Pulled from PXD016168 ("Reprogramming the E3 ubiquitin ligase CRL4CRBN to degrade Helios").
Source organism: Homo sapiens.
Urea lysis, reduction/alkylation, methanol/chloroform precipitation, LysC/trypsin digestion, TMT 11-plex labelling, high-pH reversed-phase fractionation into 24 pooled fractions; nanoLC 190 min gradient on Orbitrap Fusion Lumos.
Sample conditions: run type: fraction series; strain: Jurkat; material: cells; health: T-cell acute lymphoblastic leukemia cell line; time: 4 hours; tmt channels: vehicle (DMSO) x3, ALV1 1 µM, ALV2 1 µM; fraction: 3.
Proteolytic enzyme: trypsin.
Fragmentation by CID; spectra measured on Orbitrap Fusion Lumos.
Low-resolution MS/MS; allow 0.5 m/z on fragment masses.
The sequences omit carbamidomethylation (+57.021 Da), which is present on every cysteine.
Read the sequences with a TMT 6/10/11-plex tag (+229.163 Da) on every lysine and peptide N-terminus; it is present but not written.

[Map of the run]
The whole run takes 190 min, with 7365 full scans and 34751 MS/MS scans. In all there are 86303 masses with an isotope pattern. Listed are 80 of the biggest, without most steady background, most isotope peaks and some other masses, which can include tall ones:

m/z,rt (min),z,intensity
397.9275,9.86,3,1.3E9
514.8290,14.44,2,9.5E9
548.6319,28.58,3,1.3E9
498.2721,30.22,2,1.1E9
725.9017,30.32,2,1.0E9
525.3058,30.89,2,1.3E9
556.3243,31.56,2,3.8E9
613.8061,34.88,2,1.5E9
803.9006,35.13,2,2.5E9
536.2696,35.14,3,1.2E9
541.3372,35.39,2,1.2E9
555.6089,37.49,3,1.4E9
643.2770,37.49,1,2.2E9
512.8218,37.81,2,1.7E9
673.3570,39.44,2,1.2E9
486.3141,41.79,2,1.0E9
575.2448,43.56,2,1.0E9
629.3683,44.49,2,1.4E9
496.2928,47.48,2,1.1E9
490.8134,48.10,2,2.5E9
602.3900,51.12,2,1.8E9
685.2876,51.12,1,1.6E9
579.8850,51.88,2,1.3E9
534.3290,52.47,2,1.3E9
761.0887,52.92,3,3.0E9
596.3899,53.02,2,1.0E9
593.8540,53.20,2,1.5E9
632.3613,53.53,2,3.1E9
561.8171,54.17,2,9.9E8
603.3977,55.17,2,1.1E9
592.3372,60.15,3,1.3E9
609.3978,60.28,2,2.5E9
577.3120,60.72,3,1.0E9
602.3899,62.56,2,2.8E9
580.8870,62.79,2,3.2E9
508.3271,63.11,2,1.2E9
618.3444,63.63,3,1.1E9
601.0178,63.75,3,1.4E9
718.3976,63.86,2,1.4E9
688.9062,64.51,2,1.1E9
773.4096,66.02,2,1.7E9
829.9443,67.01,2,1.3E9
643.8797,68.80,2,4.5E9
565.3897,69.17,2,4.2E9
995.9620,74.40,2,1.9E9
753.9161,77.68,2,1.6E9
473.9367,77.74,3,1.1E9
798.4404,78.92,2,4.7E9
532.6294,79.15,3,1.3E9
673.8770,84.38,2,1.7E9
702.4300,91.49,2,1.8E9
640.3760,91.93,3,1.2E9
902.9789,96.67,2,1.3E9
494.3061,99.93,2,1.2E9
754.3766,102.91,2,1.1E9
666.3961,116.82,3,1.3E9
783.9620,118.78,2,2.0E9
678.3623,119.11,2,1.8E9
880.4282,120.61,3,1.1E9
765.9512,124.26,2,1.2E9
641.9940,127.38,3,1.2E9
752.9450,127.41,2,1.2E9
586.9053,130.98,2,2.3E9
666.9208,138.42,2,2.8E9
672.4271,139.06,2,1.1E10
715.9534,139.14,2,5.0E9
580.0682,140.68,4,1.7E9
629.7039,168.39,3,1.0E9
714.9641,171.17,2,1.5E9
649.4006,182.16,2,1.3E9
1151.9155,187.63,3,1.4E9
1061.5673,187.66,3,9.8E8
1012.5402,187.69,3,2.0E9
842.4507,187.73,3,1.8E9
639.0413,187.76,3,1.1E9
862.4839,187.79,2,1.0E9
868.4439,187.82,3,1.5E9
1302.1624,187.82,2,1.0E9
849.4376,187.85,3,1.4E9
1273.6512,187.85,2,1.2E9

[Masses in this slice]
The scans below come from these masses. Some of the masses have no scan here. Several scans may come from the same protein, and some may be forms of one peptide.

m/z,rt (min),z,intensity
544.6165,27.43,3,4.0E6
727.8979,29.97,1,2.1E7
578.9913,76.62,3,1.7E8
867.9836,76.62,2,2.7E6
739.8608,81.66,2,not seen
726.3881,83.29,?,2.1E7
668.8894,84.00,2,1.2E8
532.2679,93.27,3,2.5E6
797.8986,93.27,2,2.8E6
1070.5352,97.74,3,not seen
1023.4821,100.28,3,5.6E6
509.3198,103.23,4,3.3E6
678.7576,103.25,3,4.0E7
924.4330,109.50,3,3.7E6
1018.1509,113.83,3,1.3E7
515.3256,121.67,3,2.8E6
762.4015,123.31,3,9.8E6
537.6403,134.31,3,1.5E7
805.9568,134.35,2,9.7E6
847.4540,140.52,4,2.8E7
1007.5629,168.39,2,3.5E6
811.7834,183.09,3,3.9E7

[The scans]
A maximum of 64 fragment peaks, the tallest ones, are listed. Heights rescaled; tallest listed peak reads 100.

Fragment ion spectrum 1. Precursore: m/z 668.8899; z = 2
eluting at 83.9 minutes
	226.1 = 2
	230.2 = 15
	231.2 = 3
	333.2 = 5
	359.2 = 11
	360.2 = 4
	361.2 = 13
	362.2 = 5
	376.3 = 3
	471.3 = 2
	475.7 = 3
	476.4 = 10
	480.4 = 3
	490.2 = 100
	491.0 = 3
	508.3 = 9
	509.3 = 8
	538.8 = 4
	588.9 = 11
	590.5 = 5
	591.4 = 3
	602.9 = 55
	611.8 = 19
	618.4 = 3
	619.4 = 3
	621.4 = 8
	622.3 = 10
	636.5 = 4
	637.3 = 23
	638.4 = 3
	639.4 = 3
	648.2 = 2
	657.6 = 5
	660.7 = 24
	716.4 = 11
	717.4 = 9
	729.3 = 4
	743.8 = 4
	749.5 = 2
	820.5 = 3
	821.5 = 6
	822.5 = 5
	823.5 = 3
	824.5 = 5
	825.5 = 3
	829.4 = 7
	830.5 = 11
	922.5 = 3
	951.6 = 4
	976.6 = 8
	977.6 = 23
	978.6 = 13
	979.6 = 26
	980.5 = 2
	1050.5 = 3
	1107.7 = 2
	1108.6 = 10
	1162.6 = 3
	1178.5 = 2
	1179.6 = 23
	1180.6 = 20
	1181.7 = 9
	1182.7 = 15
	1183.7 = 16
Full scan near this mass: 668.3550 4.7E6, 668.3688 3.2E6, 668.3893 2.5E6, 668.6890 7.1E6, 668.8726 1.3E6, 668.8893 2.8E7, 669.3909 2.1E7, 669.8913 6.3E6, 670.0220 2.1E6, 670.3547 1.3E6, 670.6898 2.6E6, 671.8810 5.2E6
Call: MFLKPQD - 85%; something else - 15%
Peak annotations: a1 = 333.2 | y3 = 359.2 | b1 = 361.2 | a2 = 480.4 | b2-H2O = 490.2 | b2 = 508.3 | b6 2+ = 602.9 | b3 = 621.4 | y4 = 716.4 | y5 = 829.4 | y6 = 976.6 | b4 = 978.6

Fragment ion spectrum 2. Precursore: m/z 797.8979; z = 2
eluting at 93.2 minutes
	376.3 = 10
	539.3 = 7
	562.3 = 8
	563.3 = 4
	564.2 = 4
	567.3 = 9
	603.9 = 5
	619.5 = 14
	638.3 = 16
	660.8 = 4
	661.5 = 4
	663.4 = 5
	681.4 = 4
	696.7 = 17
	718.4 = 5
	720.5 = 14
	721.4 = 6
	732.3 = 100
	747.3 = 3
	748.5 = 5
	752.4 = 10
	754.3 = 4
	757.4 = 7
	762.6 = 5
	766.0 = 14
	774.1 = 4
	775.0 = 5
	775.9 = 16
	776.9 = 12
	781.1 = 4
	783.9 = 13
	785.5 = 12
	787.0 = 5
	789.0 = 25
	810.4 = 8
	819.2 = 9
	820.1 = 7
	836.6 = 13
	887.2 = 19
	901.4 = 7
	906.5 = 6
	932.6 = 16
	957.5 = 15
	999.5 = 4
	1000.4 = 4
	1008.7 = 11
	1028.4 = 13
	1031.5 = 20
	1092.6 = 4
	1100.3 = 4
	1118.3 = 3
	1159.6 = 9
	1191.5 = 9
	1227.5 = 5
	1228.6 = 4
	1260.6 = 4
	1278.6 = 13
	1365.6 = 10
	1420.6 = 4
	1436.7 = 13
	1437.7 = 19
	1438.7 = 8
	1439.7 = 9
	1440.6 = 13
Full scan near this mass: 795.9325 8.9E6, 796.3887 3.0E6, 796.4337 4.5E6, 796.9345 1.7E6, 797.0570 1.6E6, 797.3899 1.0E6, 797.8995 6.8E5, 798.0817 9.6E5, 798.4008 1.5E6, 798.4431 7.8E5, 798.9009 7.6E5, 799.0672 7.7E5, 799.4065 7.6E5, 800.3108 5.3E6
Call: SSYAFFVQTCR - 99%
Peak annotations: a2 = 376.3 | a3 = 539.3 | y4 = 564.2 | b3 = 567.3 | b4 = 638.3 | y5 = 663.4 | a5 = 757.4 | b5 = 785.5 | precursor-H2O 2+ = 789.0 | y6 = 810.4 | b6 = 932.6 | y7 = 957.5 | y8 = 1028.4 | b7 = 1031.5 | b8 = 1159.6 | y9 = 1191.5 | y10 = 1278.6 | b10 = 1420.6

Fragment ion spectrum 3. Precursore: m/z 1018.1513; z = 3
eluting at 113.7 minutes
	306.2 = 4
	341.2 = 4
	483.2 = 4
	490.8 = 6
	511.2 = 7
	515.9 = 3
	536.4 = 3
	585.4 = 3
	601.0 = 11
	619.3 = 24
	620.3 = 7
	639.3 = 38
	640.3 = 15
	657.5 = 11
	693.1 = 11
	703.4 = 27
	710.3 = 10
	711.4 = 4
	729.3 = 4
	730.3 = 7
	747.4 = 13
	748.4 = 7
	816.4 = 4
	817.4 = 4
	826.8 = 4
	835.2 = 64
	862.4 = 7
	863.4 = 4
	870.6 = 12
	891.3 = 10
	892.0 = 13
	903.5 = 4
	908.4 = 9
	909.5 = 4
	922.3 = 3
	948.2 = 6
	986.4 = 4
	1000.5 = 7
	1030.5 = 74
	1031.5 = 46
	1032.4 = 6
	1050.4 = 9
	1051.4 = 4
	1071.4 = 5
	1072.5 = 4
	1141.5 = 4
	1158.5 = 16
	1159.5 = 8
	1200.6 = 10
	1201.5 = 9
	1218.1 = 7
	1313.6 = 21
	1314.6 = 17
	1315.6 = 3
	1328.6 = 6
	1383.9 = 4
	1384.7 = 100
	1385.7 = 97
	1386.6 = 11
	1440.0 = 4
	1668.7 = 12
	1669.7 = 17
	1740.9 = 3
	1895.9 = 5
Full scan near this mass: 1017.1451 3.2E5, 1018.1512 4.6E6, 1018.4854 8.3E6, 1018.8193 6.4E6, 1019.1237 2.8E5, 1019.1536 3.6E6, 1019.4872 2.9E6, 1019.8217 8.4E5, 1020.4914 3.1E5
Call: VQQYCYELAPDQGLQPADQPTDMR - 99%
Peak annotations: y2 = 306.2 | y9 2+ = 515.9 | b3 = 585.4 | b7 2+ = 601.0 | y5 = 619.3 | y5 iso1 = 620.3 | b8 2+ = 657.5 | b9 2+ = 693.1 | y6 = 747.4 | b4 = 748.4 | y15 2+ = 835.2 | y7 = 862.4 | y7 iso1 = 863.4 | y16 2+ = 870.6 | b13 2+ or b5-NH3 = 891.3 | b5 = 908.4 | b5 iso1 = 909.5 | b14 2+ = 948.2 | y9 = 1030.5 | y9 iso1 = 1031.5 | b6 = 1071.4 | b6 iso1 = 1072.5 | y10-NH3 = 1141.5 | y10 = 1158.5 | y10 iso1 = 1159.5 | b7 = 1200.6 | b7 iso1 = 1201.5 | b19 2+ = 1218.1 | b8 = 1313.6 | b8 iso1 = 1314.6 | y12 = 1328.6 | b9 = 1384.7 | b9 iso1 = 1385.7 | y15 = 1668.7

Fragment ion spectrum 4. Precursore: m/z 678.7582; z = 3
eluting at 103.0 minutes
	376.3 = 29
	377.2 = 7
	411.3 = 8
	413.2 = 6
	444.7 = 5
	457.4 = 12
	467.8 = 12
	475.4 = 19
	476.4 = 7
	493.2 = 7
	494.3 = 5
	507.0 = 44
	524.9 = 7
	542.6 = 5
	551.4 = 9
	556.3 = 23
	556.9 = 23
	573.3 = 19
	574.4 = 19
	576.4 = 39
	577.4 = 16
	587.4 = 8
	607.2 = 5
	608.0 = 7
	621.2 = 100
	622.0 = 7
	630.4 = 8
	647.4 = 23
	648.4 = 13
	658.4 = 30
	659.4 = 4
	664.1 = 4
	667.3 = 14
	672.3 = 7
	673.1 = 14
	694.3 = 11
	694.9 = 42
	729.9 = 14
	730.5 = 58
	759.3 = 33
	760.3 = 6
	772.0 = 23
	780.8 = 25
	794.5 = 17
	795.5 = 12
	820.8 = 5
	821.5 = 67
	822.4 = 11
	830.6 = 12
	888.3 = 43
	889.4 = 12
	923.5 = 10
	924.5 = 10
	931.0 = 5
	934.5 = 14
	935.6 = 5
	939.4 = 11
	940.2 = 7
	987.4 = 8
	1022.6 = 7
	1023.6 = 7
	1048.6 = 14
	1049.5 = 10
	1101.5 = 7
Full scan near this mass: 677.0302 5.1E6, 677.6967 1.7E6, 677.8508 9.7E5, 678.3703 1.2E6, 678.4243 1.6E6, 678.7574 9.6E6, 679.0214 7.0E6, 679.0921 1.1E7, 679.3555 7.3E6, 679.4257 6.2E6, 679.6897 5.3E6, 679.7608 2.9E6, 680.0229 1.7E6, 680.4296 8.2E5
Call: KPGTAVVEFATVK - 99%
Peak annotations: y1 = 376.3 | y1 iso1 = 377.2 | b5 2+ = 457.4 | y2 = 475.4 | y2 iso1 = 476.4 | b6 2+ = 507.0 | b7 2+ = 556.3 | y3 = 576.4 | y3 iso1 = 577.4 | b1 = 587.4 | b8 2+ = 621.2 | y4-NH3 = 630.4 | y4 = 647.4 | y4 iso1 = 648.4 | precursor-H2O 3+ = 673.1 | b9 2+ = 694.3 | b10 2+ = 729.9 | y5 = 794.5 | b12-H2O 2+ or b12-NH3 2+ = 821.5 | y6 = 923.5 | y7 = 1022.6

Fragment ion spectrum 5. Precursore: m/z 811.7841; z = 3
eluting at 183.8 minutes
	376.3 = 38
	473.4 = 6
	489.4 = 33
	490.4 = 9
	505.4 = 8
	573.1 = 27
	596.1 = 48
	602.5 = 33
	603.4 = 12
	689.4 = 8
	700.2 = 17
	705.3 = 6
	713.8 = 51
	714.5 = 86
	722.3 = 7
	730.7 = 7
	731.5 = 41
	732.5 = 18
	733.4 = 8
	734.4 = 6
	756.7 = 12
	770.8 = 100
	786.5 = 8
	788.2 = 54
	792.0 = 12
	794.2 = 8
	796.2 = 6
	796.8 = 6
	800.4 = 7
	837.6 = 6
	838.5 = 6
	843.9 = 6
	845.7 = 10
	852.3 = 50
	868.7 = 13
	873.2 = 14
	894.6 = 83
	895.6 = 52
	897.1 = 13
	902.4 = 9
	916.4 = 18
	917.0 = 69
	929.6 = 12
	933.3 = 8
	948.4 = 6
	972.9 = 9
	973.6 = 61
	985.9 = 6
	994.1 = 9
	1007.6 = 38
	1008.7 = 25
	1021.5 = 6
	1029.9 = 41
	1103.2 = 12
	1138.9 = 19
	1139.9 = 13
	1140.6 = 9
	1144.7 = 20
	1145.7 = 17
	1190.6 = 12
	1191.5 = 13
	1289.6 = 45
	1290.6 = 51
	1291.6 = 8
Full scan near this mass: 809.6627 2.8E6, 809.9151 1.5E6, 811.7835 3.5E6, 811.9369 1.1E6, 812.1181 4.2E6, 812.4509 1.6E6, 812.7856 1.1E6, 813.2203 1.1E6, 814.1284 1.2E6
Call: PGWYSQGNAVHLYELLK - 99%
Peak annotations: y1 = 376.3 | y2 = 489.4 | y2 iso1 = 490.4 | y7 2+ = 573.1 | b9 2+ = 596.1 | y3 = 602.5 | y3 iso1 = 603.4 | b11 2+ = 713.8 | y4 = 731.5 | y4 iso1 = 732.5 | b12 2+ = 770.8 | b13 2+ = 852.3 | y5 = 894.6 | y5 iso1 = 895.6 | b14 2+ = 916.4 | b6 = 948.4 | b15 2+ = 972.9 | y6 = 1007.6 | y6 iso1 = 1008.7 | b16 2+ = 1029.9 | y7 = 1144.7 | y7 iso1 = 1145.7 | b9 = 1190.6 | b10 = 1289.6

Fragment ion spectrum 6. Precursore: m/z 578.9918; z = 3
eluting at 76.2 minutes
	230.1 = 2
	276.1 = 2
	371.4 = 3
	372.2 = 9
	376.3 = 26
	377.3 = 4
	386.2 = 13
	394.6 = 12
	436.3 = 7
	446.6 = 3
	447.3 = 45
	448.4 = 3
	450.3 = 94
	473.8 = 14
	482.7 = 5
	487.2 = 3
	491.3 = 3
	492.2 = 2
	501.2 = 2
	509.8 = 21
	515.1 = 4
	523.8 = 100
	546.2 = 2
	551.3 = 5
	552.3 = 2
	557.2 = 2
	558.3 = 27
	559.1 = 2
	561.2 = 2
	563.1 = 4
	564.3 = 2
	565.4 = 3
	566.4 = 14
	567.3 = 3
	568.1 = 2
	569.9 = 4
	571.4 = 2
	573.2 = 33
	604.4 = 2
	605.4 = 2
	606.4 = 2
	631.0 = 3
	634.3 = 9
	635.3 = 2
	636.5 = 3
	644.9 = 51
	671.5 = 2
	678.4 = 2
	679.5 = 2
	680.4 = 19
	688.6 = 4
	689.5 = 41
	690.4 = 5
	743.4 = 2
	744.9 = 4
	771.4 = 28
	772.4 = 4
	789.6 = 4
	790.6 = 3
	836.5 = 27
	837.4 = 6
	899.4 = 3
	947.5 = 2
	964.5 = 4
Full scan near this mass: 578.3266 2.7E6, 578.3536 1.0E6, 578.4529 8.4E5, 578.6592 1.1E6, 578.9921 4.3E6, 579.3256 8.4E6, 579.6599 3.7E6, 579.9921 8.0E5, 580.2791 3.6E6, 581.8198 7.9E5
Call: EQFHQFLEAK - 99%
Peak annotations: y1 = 376.3 | y1 iso1 = 377.3 | b4 2+ = 386.2 | y2 = 447.3 | y2 iso1 = 448.4 | b5 2+ = 450.3 | y6-H2O 2+ = 473.8 | y6 2+ = 482.7 | b2 = 487.2 | b6 2+ = 523.8 | y7 2+ = 551.3 | y3-H2O = 558.3 | y3-H2O iso1 = 559.1 | precursor-H2O 3+ = 573.2 | a3 = 606.4 | b3 = 634.3 | b3 iso1 = 635.3 | b8 2+ = 644.9 | y4 = 689.5 | y4 iso1 = 690.4 | b4 = 771.4 | b4 iso1 = 772.4 | y5 = 836.5 | y5 iso1 = 837.4 | b5 = 899.4 | y6-NH3 = 947.5 | y6 = 964.5

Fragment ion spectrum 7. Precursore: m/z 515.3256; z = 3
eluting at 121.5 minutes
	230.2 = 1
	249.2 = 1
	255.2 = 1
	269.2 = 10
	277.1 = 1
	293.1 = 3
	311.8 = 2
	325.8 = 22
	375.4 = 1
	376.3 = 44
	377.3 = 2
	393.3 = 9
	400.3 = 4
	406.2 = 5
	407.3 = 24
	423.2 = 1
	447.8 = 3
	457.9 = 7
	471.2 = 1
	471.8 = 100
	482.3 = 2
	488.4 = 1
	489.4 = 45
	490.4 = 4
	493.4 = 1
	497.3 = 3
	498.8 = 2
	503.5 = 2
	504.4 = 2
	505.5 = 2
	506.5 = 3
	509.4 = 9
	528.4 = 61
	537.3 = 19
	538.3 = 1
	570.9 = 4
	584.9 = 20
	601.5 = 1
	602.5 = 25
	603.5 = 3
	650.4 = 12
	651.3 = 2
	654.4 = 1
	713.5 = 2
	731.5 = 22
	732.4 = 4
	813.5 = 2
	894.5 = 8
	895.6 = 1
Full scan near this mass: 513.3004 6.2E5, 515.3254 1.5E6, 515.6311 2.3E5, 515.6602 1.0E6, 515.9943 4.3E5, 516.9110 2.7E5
Compared with scan 5, this peptide measures about 889.38 Da lighter. The peaks in common include that scan's y1, y2, y3, y4 and y5. Shifted by that mass, divided by the ion's charge: scan 5's b10 to 400.3 (b2 here), b11 2+ to 269.2 (b3 2+ here), b12 2+ to 325.8 (b4 2+ here), b13 2+ to 407.3 (b5 2+ here), b14 2+ to 471.8 (b6 2+ here).
Call: AVHLYELLK - 99%
Peak annotations: b3 2+ = 269.2 | b4 2+ = 325.8 | y1 = 376.3 | y1 iso1 = 377.3 | b2 = 400.3 | b5 2+ = 407.3 | y5 2+ = 447.8 | b6 2+ = 471.8 | y2 = 489.4 | y2 iso1 = 490.4 | y6 2+ = 504.4 | b7 2+ = 528.4 | b3 = 537.3 | b3 iso1 = 538.3 | b8 2+ = 584.9 | y3 = 602.5 | y3 iso1 = 603.5 | b4 = 650.4 | b4 iso1 = 651.3 | y4 = 731.5 | y4 iso1 = 732.4 | b5 = 813.5 | y5 = 894.5 | y5 iso1 = 895.6

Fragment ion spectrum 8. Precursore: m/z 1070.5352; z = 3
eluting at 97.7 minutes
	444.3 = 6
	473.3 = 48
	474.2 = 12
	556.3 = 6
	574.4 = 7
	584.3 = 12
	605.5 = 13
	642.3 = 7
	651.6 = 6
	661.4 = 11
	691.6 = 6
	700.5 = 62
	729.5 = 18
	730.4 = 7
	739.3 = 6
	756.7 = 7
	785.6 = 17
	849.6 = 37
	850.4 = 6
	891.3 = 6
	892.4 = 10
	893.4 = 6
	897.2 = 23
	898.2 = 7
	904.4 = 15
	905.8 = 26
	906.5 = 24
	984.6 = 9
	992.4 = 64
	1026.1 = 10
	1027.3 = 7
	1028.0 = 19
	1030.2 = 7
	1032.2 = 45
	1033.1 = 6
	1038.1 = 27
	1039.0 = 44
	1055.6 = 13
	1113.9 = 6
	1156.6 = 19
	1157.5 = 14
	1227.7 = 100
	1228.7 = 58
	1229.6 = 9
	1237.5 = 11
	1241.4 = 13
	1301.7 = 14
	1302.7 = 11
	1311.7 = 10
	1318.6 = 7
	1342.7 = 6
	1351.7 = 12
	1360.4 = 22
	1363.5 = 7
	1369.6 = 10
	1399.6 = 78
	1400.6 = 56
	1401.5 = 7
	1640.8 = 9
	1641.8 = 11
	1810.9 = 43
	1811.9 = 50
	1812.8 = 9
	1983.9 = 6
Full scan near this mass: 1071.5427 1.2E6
Call: TLSPTPASATAPTSQGIPTS(+79.97)DEESTPK - 70%; TLSPTPASATAPTSQGIPT(+79.97)SDEESTPK - 15%; TLSPTPASATAPTSQGIPTSDEES(+79.97)TPK - 10%
Peak annotations (best match): b2 = 444.3 | y2 = 473.3 | y2 iso1 = 474.2 | y3-H2O = 556.3 | y3 = 574.4 | y4 = 661.4 | y10 2+ = 700.5 | b5 = 729.5 | b5 iso1 = 730.4 | y12 2+ = 785.6 | b16 2+ or y13 2+ = 849.6 | b17-H2O 2+ = 897.2 | b17 2+ = 905.8 | b8 = 984.6 | y16 2+ = 992.4 | y17 2+ = 1028.0 | precursor-H3PO4 3+ = 1038.1 | b9 = 1055.6 | b10 = 1156.6 | b10 iso1 = 1157.5 | b11 = 1227.7 | b11 iso1 = 1228.7 | y22 2+ = 1241.4 | y10-H3PO4 = 1301.7 | y10-H3PO4 iso1 = 1302.7 | b24 2+ = 1318.6 | b25 2+ = 1369.6 | y10 = 1399.6 | y10 iso1 = 1400.6 | b15 = 1640.8 | b15 iso1 = 1641.8 | b17 = 1810.9 | b17 iso1 = 1811.9

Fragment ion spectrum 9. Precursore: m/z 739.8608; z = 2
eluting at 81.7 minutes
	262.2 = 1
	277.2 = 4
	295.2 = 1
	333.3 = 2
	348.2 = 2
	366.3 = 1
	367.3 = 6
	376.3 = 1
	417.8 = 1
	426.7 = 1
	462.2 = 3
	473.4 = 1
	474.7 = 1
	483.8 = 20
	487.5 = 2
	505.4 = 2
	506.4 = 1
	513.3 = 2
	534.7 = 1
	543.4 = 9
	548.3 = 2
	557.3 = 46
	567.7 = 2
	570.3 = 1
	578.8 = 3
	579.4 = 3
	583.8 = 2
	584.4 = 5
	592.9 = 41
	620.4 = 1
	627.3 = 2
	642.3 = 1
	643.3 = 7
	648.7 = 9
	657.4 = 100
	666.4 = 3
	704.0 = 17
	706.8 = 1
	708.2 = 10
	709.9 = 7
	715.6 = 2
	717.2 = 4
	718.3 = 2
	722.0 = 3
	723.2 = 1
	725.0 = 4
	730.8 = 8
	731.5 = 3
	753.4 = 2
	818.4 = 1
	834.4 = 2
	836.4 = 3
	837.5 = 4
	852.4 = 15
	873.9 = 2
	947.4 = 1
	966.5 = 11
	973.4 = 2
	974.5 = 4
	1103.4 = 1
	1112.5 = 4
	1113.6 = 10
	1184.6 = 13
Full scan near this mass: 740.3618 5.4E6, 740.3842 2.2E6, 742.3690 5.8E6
Call: HPDSSVNFAEF - 99%
Peak annotations: y2-H2O = 277.2 | y2 = 295.2 | b1 = 367.3 | b7 2+ = 483.8 | y4 = 513.3 | b8 2+ = 557.3 | b3 = 579.4 | b9 2+ = 592.9 | y5 = 627.3 | b10 2+ = 657.4 | b4 = 666.4 | precursor-H2O 2+ = 730.8 | b6 = 852.4 | b7 = 966.5 | y10 = 1112.5 | b8 = 1113.6 | b9 = 1184.6

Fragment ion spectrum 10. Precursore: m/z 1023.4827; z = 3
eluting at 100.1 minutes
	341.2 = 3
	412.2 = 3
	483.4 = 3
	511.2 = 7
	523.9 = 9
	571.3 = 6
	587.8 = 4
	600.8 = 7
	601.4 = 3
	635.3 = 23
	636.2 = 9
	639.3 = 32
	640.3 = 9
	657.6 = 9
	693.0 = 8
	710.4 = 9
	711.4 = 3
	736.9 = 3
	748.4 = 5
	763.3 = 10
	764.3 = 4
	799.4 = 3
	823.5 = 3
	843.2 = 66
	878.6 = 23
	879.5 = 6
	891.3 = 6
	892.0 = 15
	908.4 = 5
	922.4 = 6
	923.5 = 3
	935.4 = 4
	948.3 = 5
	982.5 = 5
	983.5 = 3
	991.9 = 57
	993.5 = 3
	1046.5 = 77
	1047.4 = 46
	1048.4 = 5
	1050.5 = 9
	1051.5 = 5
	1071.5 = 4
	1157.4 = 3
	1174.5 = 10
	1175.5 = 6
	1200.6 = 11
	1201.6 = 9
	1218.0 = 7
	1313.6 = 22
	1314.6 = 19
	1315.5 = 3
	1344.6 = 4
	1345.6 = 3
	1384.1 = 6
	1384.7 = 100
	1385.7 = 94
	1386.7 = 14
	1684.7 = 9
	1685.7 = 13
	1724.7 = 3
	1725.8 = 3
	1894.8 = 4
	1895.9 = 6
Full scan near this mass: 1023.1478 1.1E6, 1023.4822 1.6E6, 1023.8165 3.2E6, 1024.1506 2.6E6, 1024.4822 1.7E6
Compared with scan 3, this peptide measures about 15.99 Da heavier. Shared peaks include scan 3's b5, b6, b7, b7 2+, b8, b8 2+, b9 and b14 2+. Moved by the same mass, divided by the ion's charge: that scan's y5 to 635.3, y6 to 763.3, y9 to 1046.5, y9 2+ to 523.9, y10 to 1174.5.
Call: VQQYCYELAPDQGLQPADQPTDM(+15.99)R - 99%
Peak annotations: y9 2+ = 523.9 | y10 2+ = 587.8 | b7 2+ = 600.8 | y5 = 635.3 | y5 iso1 = 636.2 | b8 2+ = 657.6 | y13 2+ = 736.9 | b4 = 748.4 | y6 = 763.3 | y6 iso1 = 764.3 | y15 2+ = 843.2 | y16 2+ = 878.6 | b5 = 908.4 | y17 2+ = 935.4 | b14 2+ = 948.3 | y9 = 1046.5 | y9 iso1 = 1047.4 | b6 = 1071.5 | y10-NH3 = 1157.4 | y10 = 1174.5 | y10 iso1 = 1175.5 | b7 = 1200.6 | b7 iso1 = 1201.6 | b8 = 1313.6 | b8 iso1 = 1314.6 | y12 = 1344.6 | y12 iso1 = 1345.6 | b9 = 1384.7 | b9 iso1 = 1385.7 | y15 = 1684.7 | b12 = 1724.7 | b12 iso1 = 1725.8 | b14 = 1894.8

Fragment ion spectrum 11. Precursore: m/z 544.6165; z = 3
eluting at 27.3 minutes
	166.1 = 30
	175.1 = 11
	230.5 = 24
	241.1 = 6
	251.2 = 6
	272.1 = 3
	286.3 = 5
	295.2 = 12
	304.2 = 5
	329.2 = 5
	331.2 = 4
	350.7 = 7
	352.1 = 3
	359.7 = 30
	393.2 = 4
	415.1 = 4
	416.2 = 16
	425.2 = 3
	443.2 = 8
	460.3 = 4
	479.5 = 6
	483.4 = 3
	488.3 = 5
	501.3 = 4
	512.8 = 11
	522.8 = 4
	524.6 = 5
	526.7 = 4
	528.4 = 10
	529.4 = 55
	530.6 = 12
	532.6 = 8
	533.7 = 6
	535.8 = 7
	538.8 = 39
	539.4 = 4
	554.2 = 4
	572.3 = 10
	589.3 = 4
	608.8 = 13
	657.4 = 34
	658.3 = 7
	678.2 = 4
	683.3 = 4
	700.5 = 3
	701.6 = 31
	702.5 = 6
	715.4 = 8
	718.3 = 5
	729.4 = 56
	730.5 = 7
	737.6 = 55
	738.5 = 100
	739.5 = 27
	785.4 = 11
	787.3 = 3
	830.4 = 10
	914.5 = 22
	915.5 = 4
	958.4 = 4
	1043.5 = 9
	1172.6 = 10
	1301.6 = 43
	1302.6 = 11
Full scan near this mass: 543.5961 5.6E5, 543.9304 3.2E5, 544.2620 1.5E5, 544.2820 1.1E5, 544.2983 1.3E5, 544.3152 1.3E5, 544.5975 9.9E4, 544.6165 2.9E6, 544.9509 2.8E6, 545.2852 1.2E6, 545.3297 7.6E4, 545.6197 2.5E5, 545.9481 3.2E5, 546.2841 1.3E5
Call: WLQQEEEERR - 99%
Peak annotations: y2 2+ = 166.1 | y1 = 175.1 | y3 2+ = 230.5 | y4 2+ = 295.2 | y2 = 331.2 | y5-H2O 2+ = 350.7 | y5 2+ = 359.7 | y6-H2O 2+ = 415.1 | b1 = 416.2 | y3-NH3 = 443.2 | y3 = 460.3 | y7 2+ = 488.3 | a2 = 501.3 | b2 = 529.4 | b2 iso1 = 530.6 | precursor-H2O 3+ = 538.8 | y4-NH3 = 572.3 | y4 = 589.3 | y9 2+ = 608.8 | b3 = 657.4 | b3 iso1 = 658.3 | y5 = 718.3 | b9 2+ = 729.4 | b4 = 785.4 | y6-NH3 = 830.4 | b5 = 914.5 | b5 iso1 = 915.5 | y7-NH3 = 958.4 | b6 = 1043.5 | b7 = 1172.6 | b8 = 1301.6 | b8 iso1 = 1302.6

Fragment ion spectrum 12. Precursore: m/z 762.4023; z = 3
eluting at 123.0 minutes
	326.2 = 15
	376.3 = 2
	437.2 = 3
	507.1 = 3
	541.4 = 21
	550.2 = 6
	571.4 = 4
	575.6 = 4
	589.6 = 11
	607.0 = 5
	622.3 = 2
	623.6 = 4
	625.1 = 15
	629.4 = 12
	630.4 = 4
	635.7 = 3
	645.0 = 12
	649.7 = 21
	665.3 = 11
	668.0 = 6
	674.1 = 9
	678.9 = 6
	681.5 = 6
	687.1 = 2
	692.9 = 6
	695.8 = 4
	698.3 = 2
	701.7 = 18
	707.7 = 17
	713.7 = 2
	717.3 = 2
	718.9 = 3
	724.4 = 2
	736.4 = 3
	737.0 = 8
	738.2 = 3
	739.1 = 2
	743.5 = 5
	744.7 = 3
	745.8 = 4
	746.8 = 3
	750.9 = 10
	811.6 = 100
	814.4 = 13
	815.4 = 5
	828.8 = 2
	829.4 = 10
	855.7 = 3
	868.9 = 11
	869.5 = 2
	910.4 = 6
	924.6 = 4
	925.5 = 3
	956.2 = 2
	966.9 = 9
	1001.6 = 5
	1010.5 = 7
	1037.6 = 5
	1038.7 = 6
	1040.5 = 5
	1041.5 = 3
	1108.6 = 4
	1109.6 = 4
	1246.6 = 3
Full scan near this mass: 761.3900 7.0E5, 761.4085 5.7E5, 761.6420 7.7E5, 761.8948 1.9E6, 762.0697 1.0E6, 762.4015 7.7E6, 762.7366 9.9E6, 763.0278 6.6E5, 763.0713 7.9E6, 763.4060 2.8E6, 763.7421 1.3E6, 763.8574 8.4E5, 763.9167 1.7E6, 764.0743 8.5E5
Call: VANDNAPEHALRPGFLSTF - 99%
Peak annotations: b9 2+ = 589.6 | b10 2+ = 625.1 | b4 = 629.4 | b4 iso1 = 630.4 | b16 3+ = 645.0 | b17 3+ = 674.1 | b11 2+ = 681.5 | b18 3+ = 707.7 | y13 2+ = 736.4 | b5 = 743.5 | b12-NH3 2+ or b12-H2O 2+ = 750.9 | b6 = 814.4 | b6 iso1 = 815.4 | y8 = 924.6 | b16 2+ = 966.9 | y9 = 1037.6 | b8 = 1040.5 | b8 iso1 = 1041.5 | y10 = 1108.6

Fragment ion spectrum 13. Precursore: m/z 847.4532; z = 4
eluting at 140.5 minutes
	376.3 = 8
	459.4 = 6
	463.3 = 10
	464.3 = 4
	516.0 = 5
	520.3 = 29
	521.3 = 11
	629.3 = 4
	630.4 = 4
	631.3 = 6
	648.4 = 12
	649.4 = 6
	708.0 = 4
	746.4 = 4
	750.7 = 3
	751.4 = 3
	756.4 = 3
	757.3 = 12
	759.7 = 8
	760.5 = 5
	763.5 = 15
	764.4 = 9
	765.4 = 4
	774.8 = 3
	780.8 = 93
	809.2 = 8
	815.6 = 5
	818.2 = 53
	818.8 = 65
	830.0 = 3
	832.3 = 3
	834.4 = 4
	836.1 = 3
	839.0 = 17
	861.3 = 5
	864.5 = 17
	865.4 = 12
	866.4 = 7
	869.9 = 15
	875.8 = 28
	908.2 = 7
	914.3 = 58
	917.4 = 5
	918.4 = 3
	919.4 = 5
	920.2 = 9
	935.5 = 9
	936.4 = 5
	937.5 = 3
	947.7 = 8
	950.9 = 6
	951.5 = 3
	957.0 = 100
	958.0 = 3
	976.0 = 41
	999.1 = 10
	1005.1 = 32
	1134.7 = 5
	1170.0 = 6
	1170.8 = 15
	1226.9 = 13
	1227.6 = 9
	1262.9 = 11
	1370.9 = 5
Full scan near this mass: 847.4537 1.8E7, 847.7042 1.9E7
Call: VANDN(+0.98)APEHALRPGFLSTFALATDQGSK - 65%; VAN(+0.98)DNAPEHALRPGFLSTFALATDQGSK - 10%; VANDNAPEHALRPGFLSTFALATDQGSK selected as M+1 - 5%; something else - 20%
Peak annotations (best match): y1 = 376.3 | y2 = 463.3 | y2 iso1 = 464.3 | y3 = 520.3 | y3 iso1 = 521.3 | b4 = 629.3 | y4-NH3 = 631.3 | y4 = 648.4 | y4 iso1 = 649.4 | y5-NH3 = 746.4 | y5 = 763.5 | y5 iso1 = 764.4 | b20 3+ = 780.8 | b21 3+ = 818.2 | y6 = 864.5 | y6 iso1 = 865.4 | b23 3+ or y23-H2O 3+ = 875.8 | b24 3+ or y24-H2O 3+ = 914.3 | y7-H2O = 917.4 | y7-H2O iso1 = 918.4 | y24 3+ = 920.2 | y7 = 935.5 | y7 iso1 = 936.4 | b25 3+ = 957.0 | b26 3+ = 976.0 | b19 2+ = 1134.7 | b21 2+ = 1226.9

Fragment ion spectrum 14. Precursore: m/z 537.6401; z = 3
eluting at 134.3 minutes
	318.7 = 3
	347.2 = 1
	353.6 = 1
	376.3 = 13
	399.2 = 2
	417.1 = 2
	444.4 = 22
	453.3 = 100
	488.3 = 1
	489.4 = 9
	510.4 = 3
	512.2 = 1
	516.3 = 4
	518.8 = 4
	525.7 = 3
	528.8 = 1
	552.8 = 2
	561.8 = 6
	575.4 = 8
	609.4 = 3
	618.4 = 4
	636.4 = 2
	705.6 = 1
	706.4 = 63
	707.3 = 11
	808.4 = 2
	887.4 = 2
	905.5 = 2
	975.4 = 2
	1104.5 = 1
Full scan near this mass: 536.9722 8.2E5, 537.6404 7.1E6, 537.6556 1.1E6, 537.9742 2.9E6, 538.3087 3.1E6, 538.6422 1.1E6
Call: EETGTDLFLK - 90%
Peak annotations: y3 2+ = 318.7 | y1 = 376.3 | y2 = 489.4 | b8-H2O 2+ = 552.8 | b8 2+ = 561.8 | b9-H2O 2+ = 609.4 | b7 = 975.4

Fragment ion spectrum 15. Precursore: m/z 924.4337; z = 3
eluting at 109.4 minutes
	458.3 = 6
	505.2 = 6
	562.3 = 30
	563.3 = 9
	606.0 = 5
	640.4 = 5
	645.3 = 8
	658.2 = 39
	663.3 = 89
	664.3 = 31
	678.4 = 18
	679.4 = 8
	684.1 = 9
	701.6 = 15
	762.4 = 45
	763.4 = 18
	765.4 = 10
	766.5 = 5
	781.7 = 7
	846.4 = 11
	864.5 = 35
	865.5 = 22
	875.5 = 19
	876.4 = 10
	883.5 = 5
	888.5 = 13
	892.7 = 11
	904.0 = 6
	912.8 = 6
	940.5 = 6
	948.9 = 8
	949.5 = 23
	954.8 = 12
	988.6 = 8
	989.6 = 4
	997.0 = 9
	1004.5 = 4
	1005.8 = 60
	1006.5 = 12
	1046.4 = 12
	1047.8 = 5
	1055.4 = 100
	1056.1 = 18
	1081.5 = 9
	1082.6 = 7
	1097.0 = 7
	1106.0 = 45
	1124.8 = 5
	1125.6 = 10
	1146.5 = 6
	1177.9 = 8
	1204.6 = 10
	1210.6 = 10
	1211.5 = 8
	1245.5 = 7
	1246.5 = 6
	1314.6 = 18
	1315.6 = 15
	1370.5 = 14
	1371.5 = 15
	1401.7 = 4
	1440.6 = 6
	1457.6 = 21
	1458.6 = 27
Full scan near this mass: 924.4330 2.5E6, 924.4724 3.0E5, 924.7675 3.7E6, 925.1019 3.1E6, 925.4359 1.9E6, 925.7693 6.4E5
Call: VEGYSVGCECSPGGDLLVTGSADGR - 99%
Peak annotations: b2 = 458.3 | y5 = 505.2 | y6 = 562.3 | y6 iso1 = 563.3 | y7-H2O = 645.3 | y14 2+ = 658.2 | y7 = 663.3 | y7 iso1 = 664.3 | b4 = 678.4 | b4 iso1 = 679.4 | y15 2+ = 701.6 | y8 = 762.4 | y8 iso1 = 763.4 | b5 = 765.4 | b5 iso1 = 766.5 | y17 2+ = 846.4 | b6 = 864.5 | b6 iso1 = 865.5 | y9 = 875.5 | y9 iso1 = 876.4 | b15-H2O 2+ = 883.5 | b15 2+ = 892.7 | b16 2+ = 948.9 | y19 2+ = 954.8 | y10 = 988.6 | y10 iso1 = 989.6 | b17 2+ = 1005.8 | y21 2+ = 1047.8 | b18 2+ = 1055.4 | b8 = 1081.5 | b8 iso1 = 1082.6 | b19 2+ = 1106.0 | b21 2+ = 1177.9 | b9 = 1210.6 | b9 iso1 = 1211.5 | y14 = 1314.6 | y14 iso1 = 1315.6 | b10 = 1370.5 | y15 = 1401.7 | b11 = 1457.6

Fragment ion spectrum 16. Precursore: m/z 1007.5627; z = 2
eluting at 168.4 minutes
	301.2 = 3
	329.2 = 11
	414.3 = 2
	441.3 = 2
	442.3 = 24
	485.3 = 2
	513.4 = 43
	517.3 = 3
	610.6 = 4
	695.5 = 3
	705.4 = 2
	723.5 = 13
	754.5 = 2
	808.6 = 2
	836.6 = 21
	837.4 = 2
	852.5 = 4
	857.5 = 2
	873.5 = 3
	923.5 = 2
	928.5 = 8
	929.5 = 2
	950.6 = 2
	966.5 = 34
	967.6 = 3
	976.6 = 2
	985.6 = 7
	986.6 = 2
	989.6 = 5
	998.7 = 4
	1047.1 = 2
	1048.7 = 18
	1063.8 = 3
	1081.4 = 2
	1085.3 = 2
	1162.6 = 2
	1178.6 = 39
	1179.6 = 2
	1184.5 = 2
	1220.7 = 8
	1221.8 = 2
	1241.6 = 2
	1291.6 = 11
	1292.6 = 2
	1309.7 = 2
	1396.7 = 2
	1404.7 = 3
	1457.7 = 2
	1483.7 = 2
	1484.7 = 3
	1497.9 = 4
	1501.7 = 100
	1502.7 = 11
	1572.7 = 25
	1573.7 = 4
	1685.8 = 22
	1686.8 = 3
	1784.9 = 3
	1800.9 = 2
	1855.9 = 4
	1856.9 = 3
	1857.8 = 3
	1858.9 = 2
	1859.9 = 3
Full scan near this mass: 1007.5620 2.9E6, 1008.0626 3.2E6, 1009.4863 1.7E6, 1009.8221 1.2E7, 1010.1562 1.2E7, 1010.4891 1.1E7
Call: VLAPILPDNFSTPTGSR - 99%
Peak annotations: b1 = 329.2 | a2 = 414.3 | b2 = 442.3 | a3 = 485.3 | b3 = 513.4 | y5 = 517.3 | b4 = 610.6 | a5 = 695.5 | y7 = 705.4 | b5 = 723.5 | a6 = 808.6 | b6 = 836.6 | b6 iso1 = 837.4 | y8 = 852.5 | y9 = 966.5 | y9 iso1 = 967.6 | precursor-H2O 2+ = 998.7 | b8 = 1048.7 | b9 = 1162.6 | y11 = 1178.6 | y11 iso1 = 1179.6 | y12 = 1291.6 | y12 iso1 = 1292.6 | b10 = 1309.7 | b11 = 1396.7 | y13 = 1404.7 | y14-H2O = 1483.7 | y14-NH3 = 1484.7 | b12 = 1497.9 | y14 = 1501.7 | y14 iso1 = 1502.7 | y15 = 1572.7 | y15 iso1 = 1573.7 | y16 = 1685.8 | y16 iso1 = 1686.8

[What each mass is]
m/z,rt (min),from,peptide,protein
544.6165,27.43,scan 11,WLQQEEEERR,INCENP
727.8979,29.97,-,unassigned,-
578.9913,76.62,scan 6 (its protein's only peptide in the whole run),EQFHQFLEAK,DUS3L (rests on one peptide)
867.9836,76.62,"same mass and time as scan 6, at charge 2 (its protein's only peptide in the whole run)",EQFHQFLEAK,DUS3L (rests on one peptide)
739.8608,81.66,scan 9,HPDSSVNFAEF,HMGB2
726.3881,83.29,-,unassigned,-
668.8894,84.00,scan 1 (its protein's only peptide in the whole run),MFLKPQD,MPHOSPH6 (rests on one peptide)
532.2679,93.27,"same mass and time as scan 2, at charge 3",SSYAFFVQTCR,HMGB2 (or a close relative)
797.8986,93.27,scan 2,SSYAFFVQTCR,HMGB2 (or a close relative)
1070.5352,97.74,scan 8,TLSPTPASATAPTSQGIPTS(+79.97)DEESTPK (site uncertain),INCENP
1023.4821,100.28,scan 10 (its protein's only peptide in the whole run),VQQYCYELAPDQGLQPADQPTDM(+15.99)R,LIN9 (rests on one peptide)
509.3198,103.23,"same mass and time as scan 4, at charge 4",KPGTAVVEFATVK,DNAJC17
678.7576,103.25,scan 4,KPGTAVVEFATVK,DNAJC17
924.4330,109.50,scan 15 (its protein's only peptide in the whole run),VEGYSVGCECSPGGDLLVTGSADGR,WDR25 (rests on one peptide)
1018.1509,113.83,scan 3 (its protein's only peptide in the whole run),VQQYCYELAPDQGLQPADQPTDMR,LIN9 (rests on one peptide)
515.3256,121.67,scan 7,AVHLYELLK,NT5DC1
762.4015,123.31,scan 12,VANDNAPEHALRPGFLSTF,LAMTOR3
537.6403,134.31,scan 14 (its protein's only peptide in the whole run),EETGTDLFLK,MYBL1 (rests on one peptide)
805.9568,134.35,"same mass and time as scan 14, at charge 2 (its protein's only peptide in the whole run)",EETGTDLFLK,MYBL1 (rests on one peptide)
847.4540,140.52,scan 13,VANDN(+0.98)APEHALRPGFLSTFALATDQGSK (modification uncertain),LAMTOR3
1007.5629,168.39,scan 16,VLAPILPDNFSTPTGSR,INCENP
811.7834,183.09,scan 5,PGWYSQGNAVHLYELLK,NT5DC1

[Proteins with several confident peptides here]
- Scans 2 and 9: 2 peptides of High mobility group protein B2 (HMGB2, P26583). These scans cover residues 14-24 and 31-41 of its 209 residues. 1 of the peptides could also come from a close relative.
- Scans 5 and 7: 2 peptides of 5'-nucleotidase domain-containing protein 1 (NT5DC1, Q5TFE4). These scans cover residues 282-298 of its 455 residues.
- Scans 8, 11 and 16: 3 peptides of Inner centromere protein (INCENP, Q9NQS7). These scans cover residues 195-221, 281-297 and 650-659 of its 918 residues.
- Scans 12 and 13: 2 peptides of Ragulator complex protein LAMTOR3 (LAMTOR3, Q9UHA4). These scans cover residues 35-62 of its 124 residues.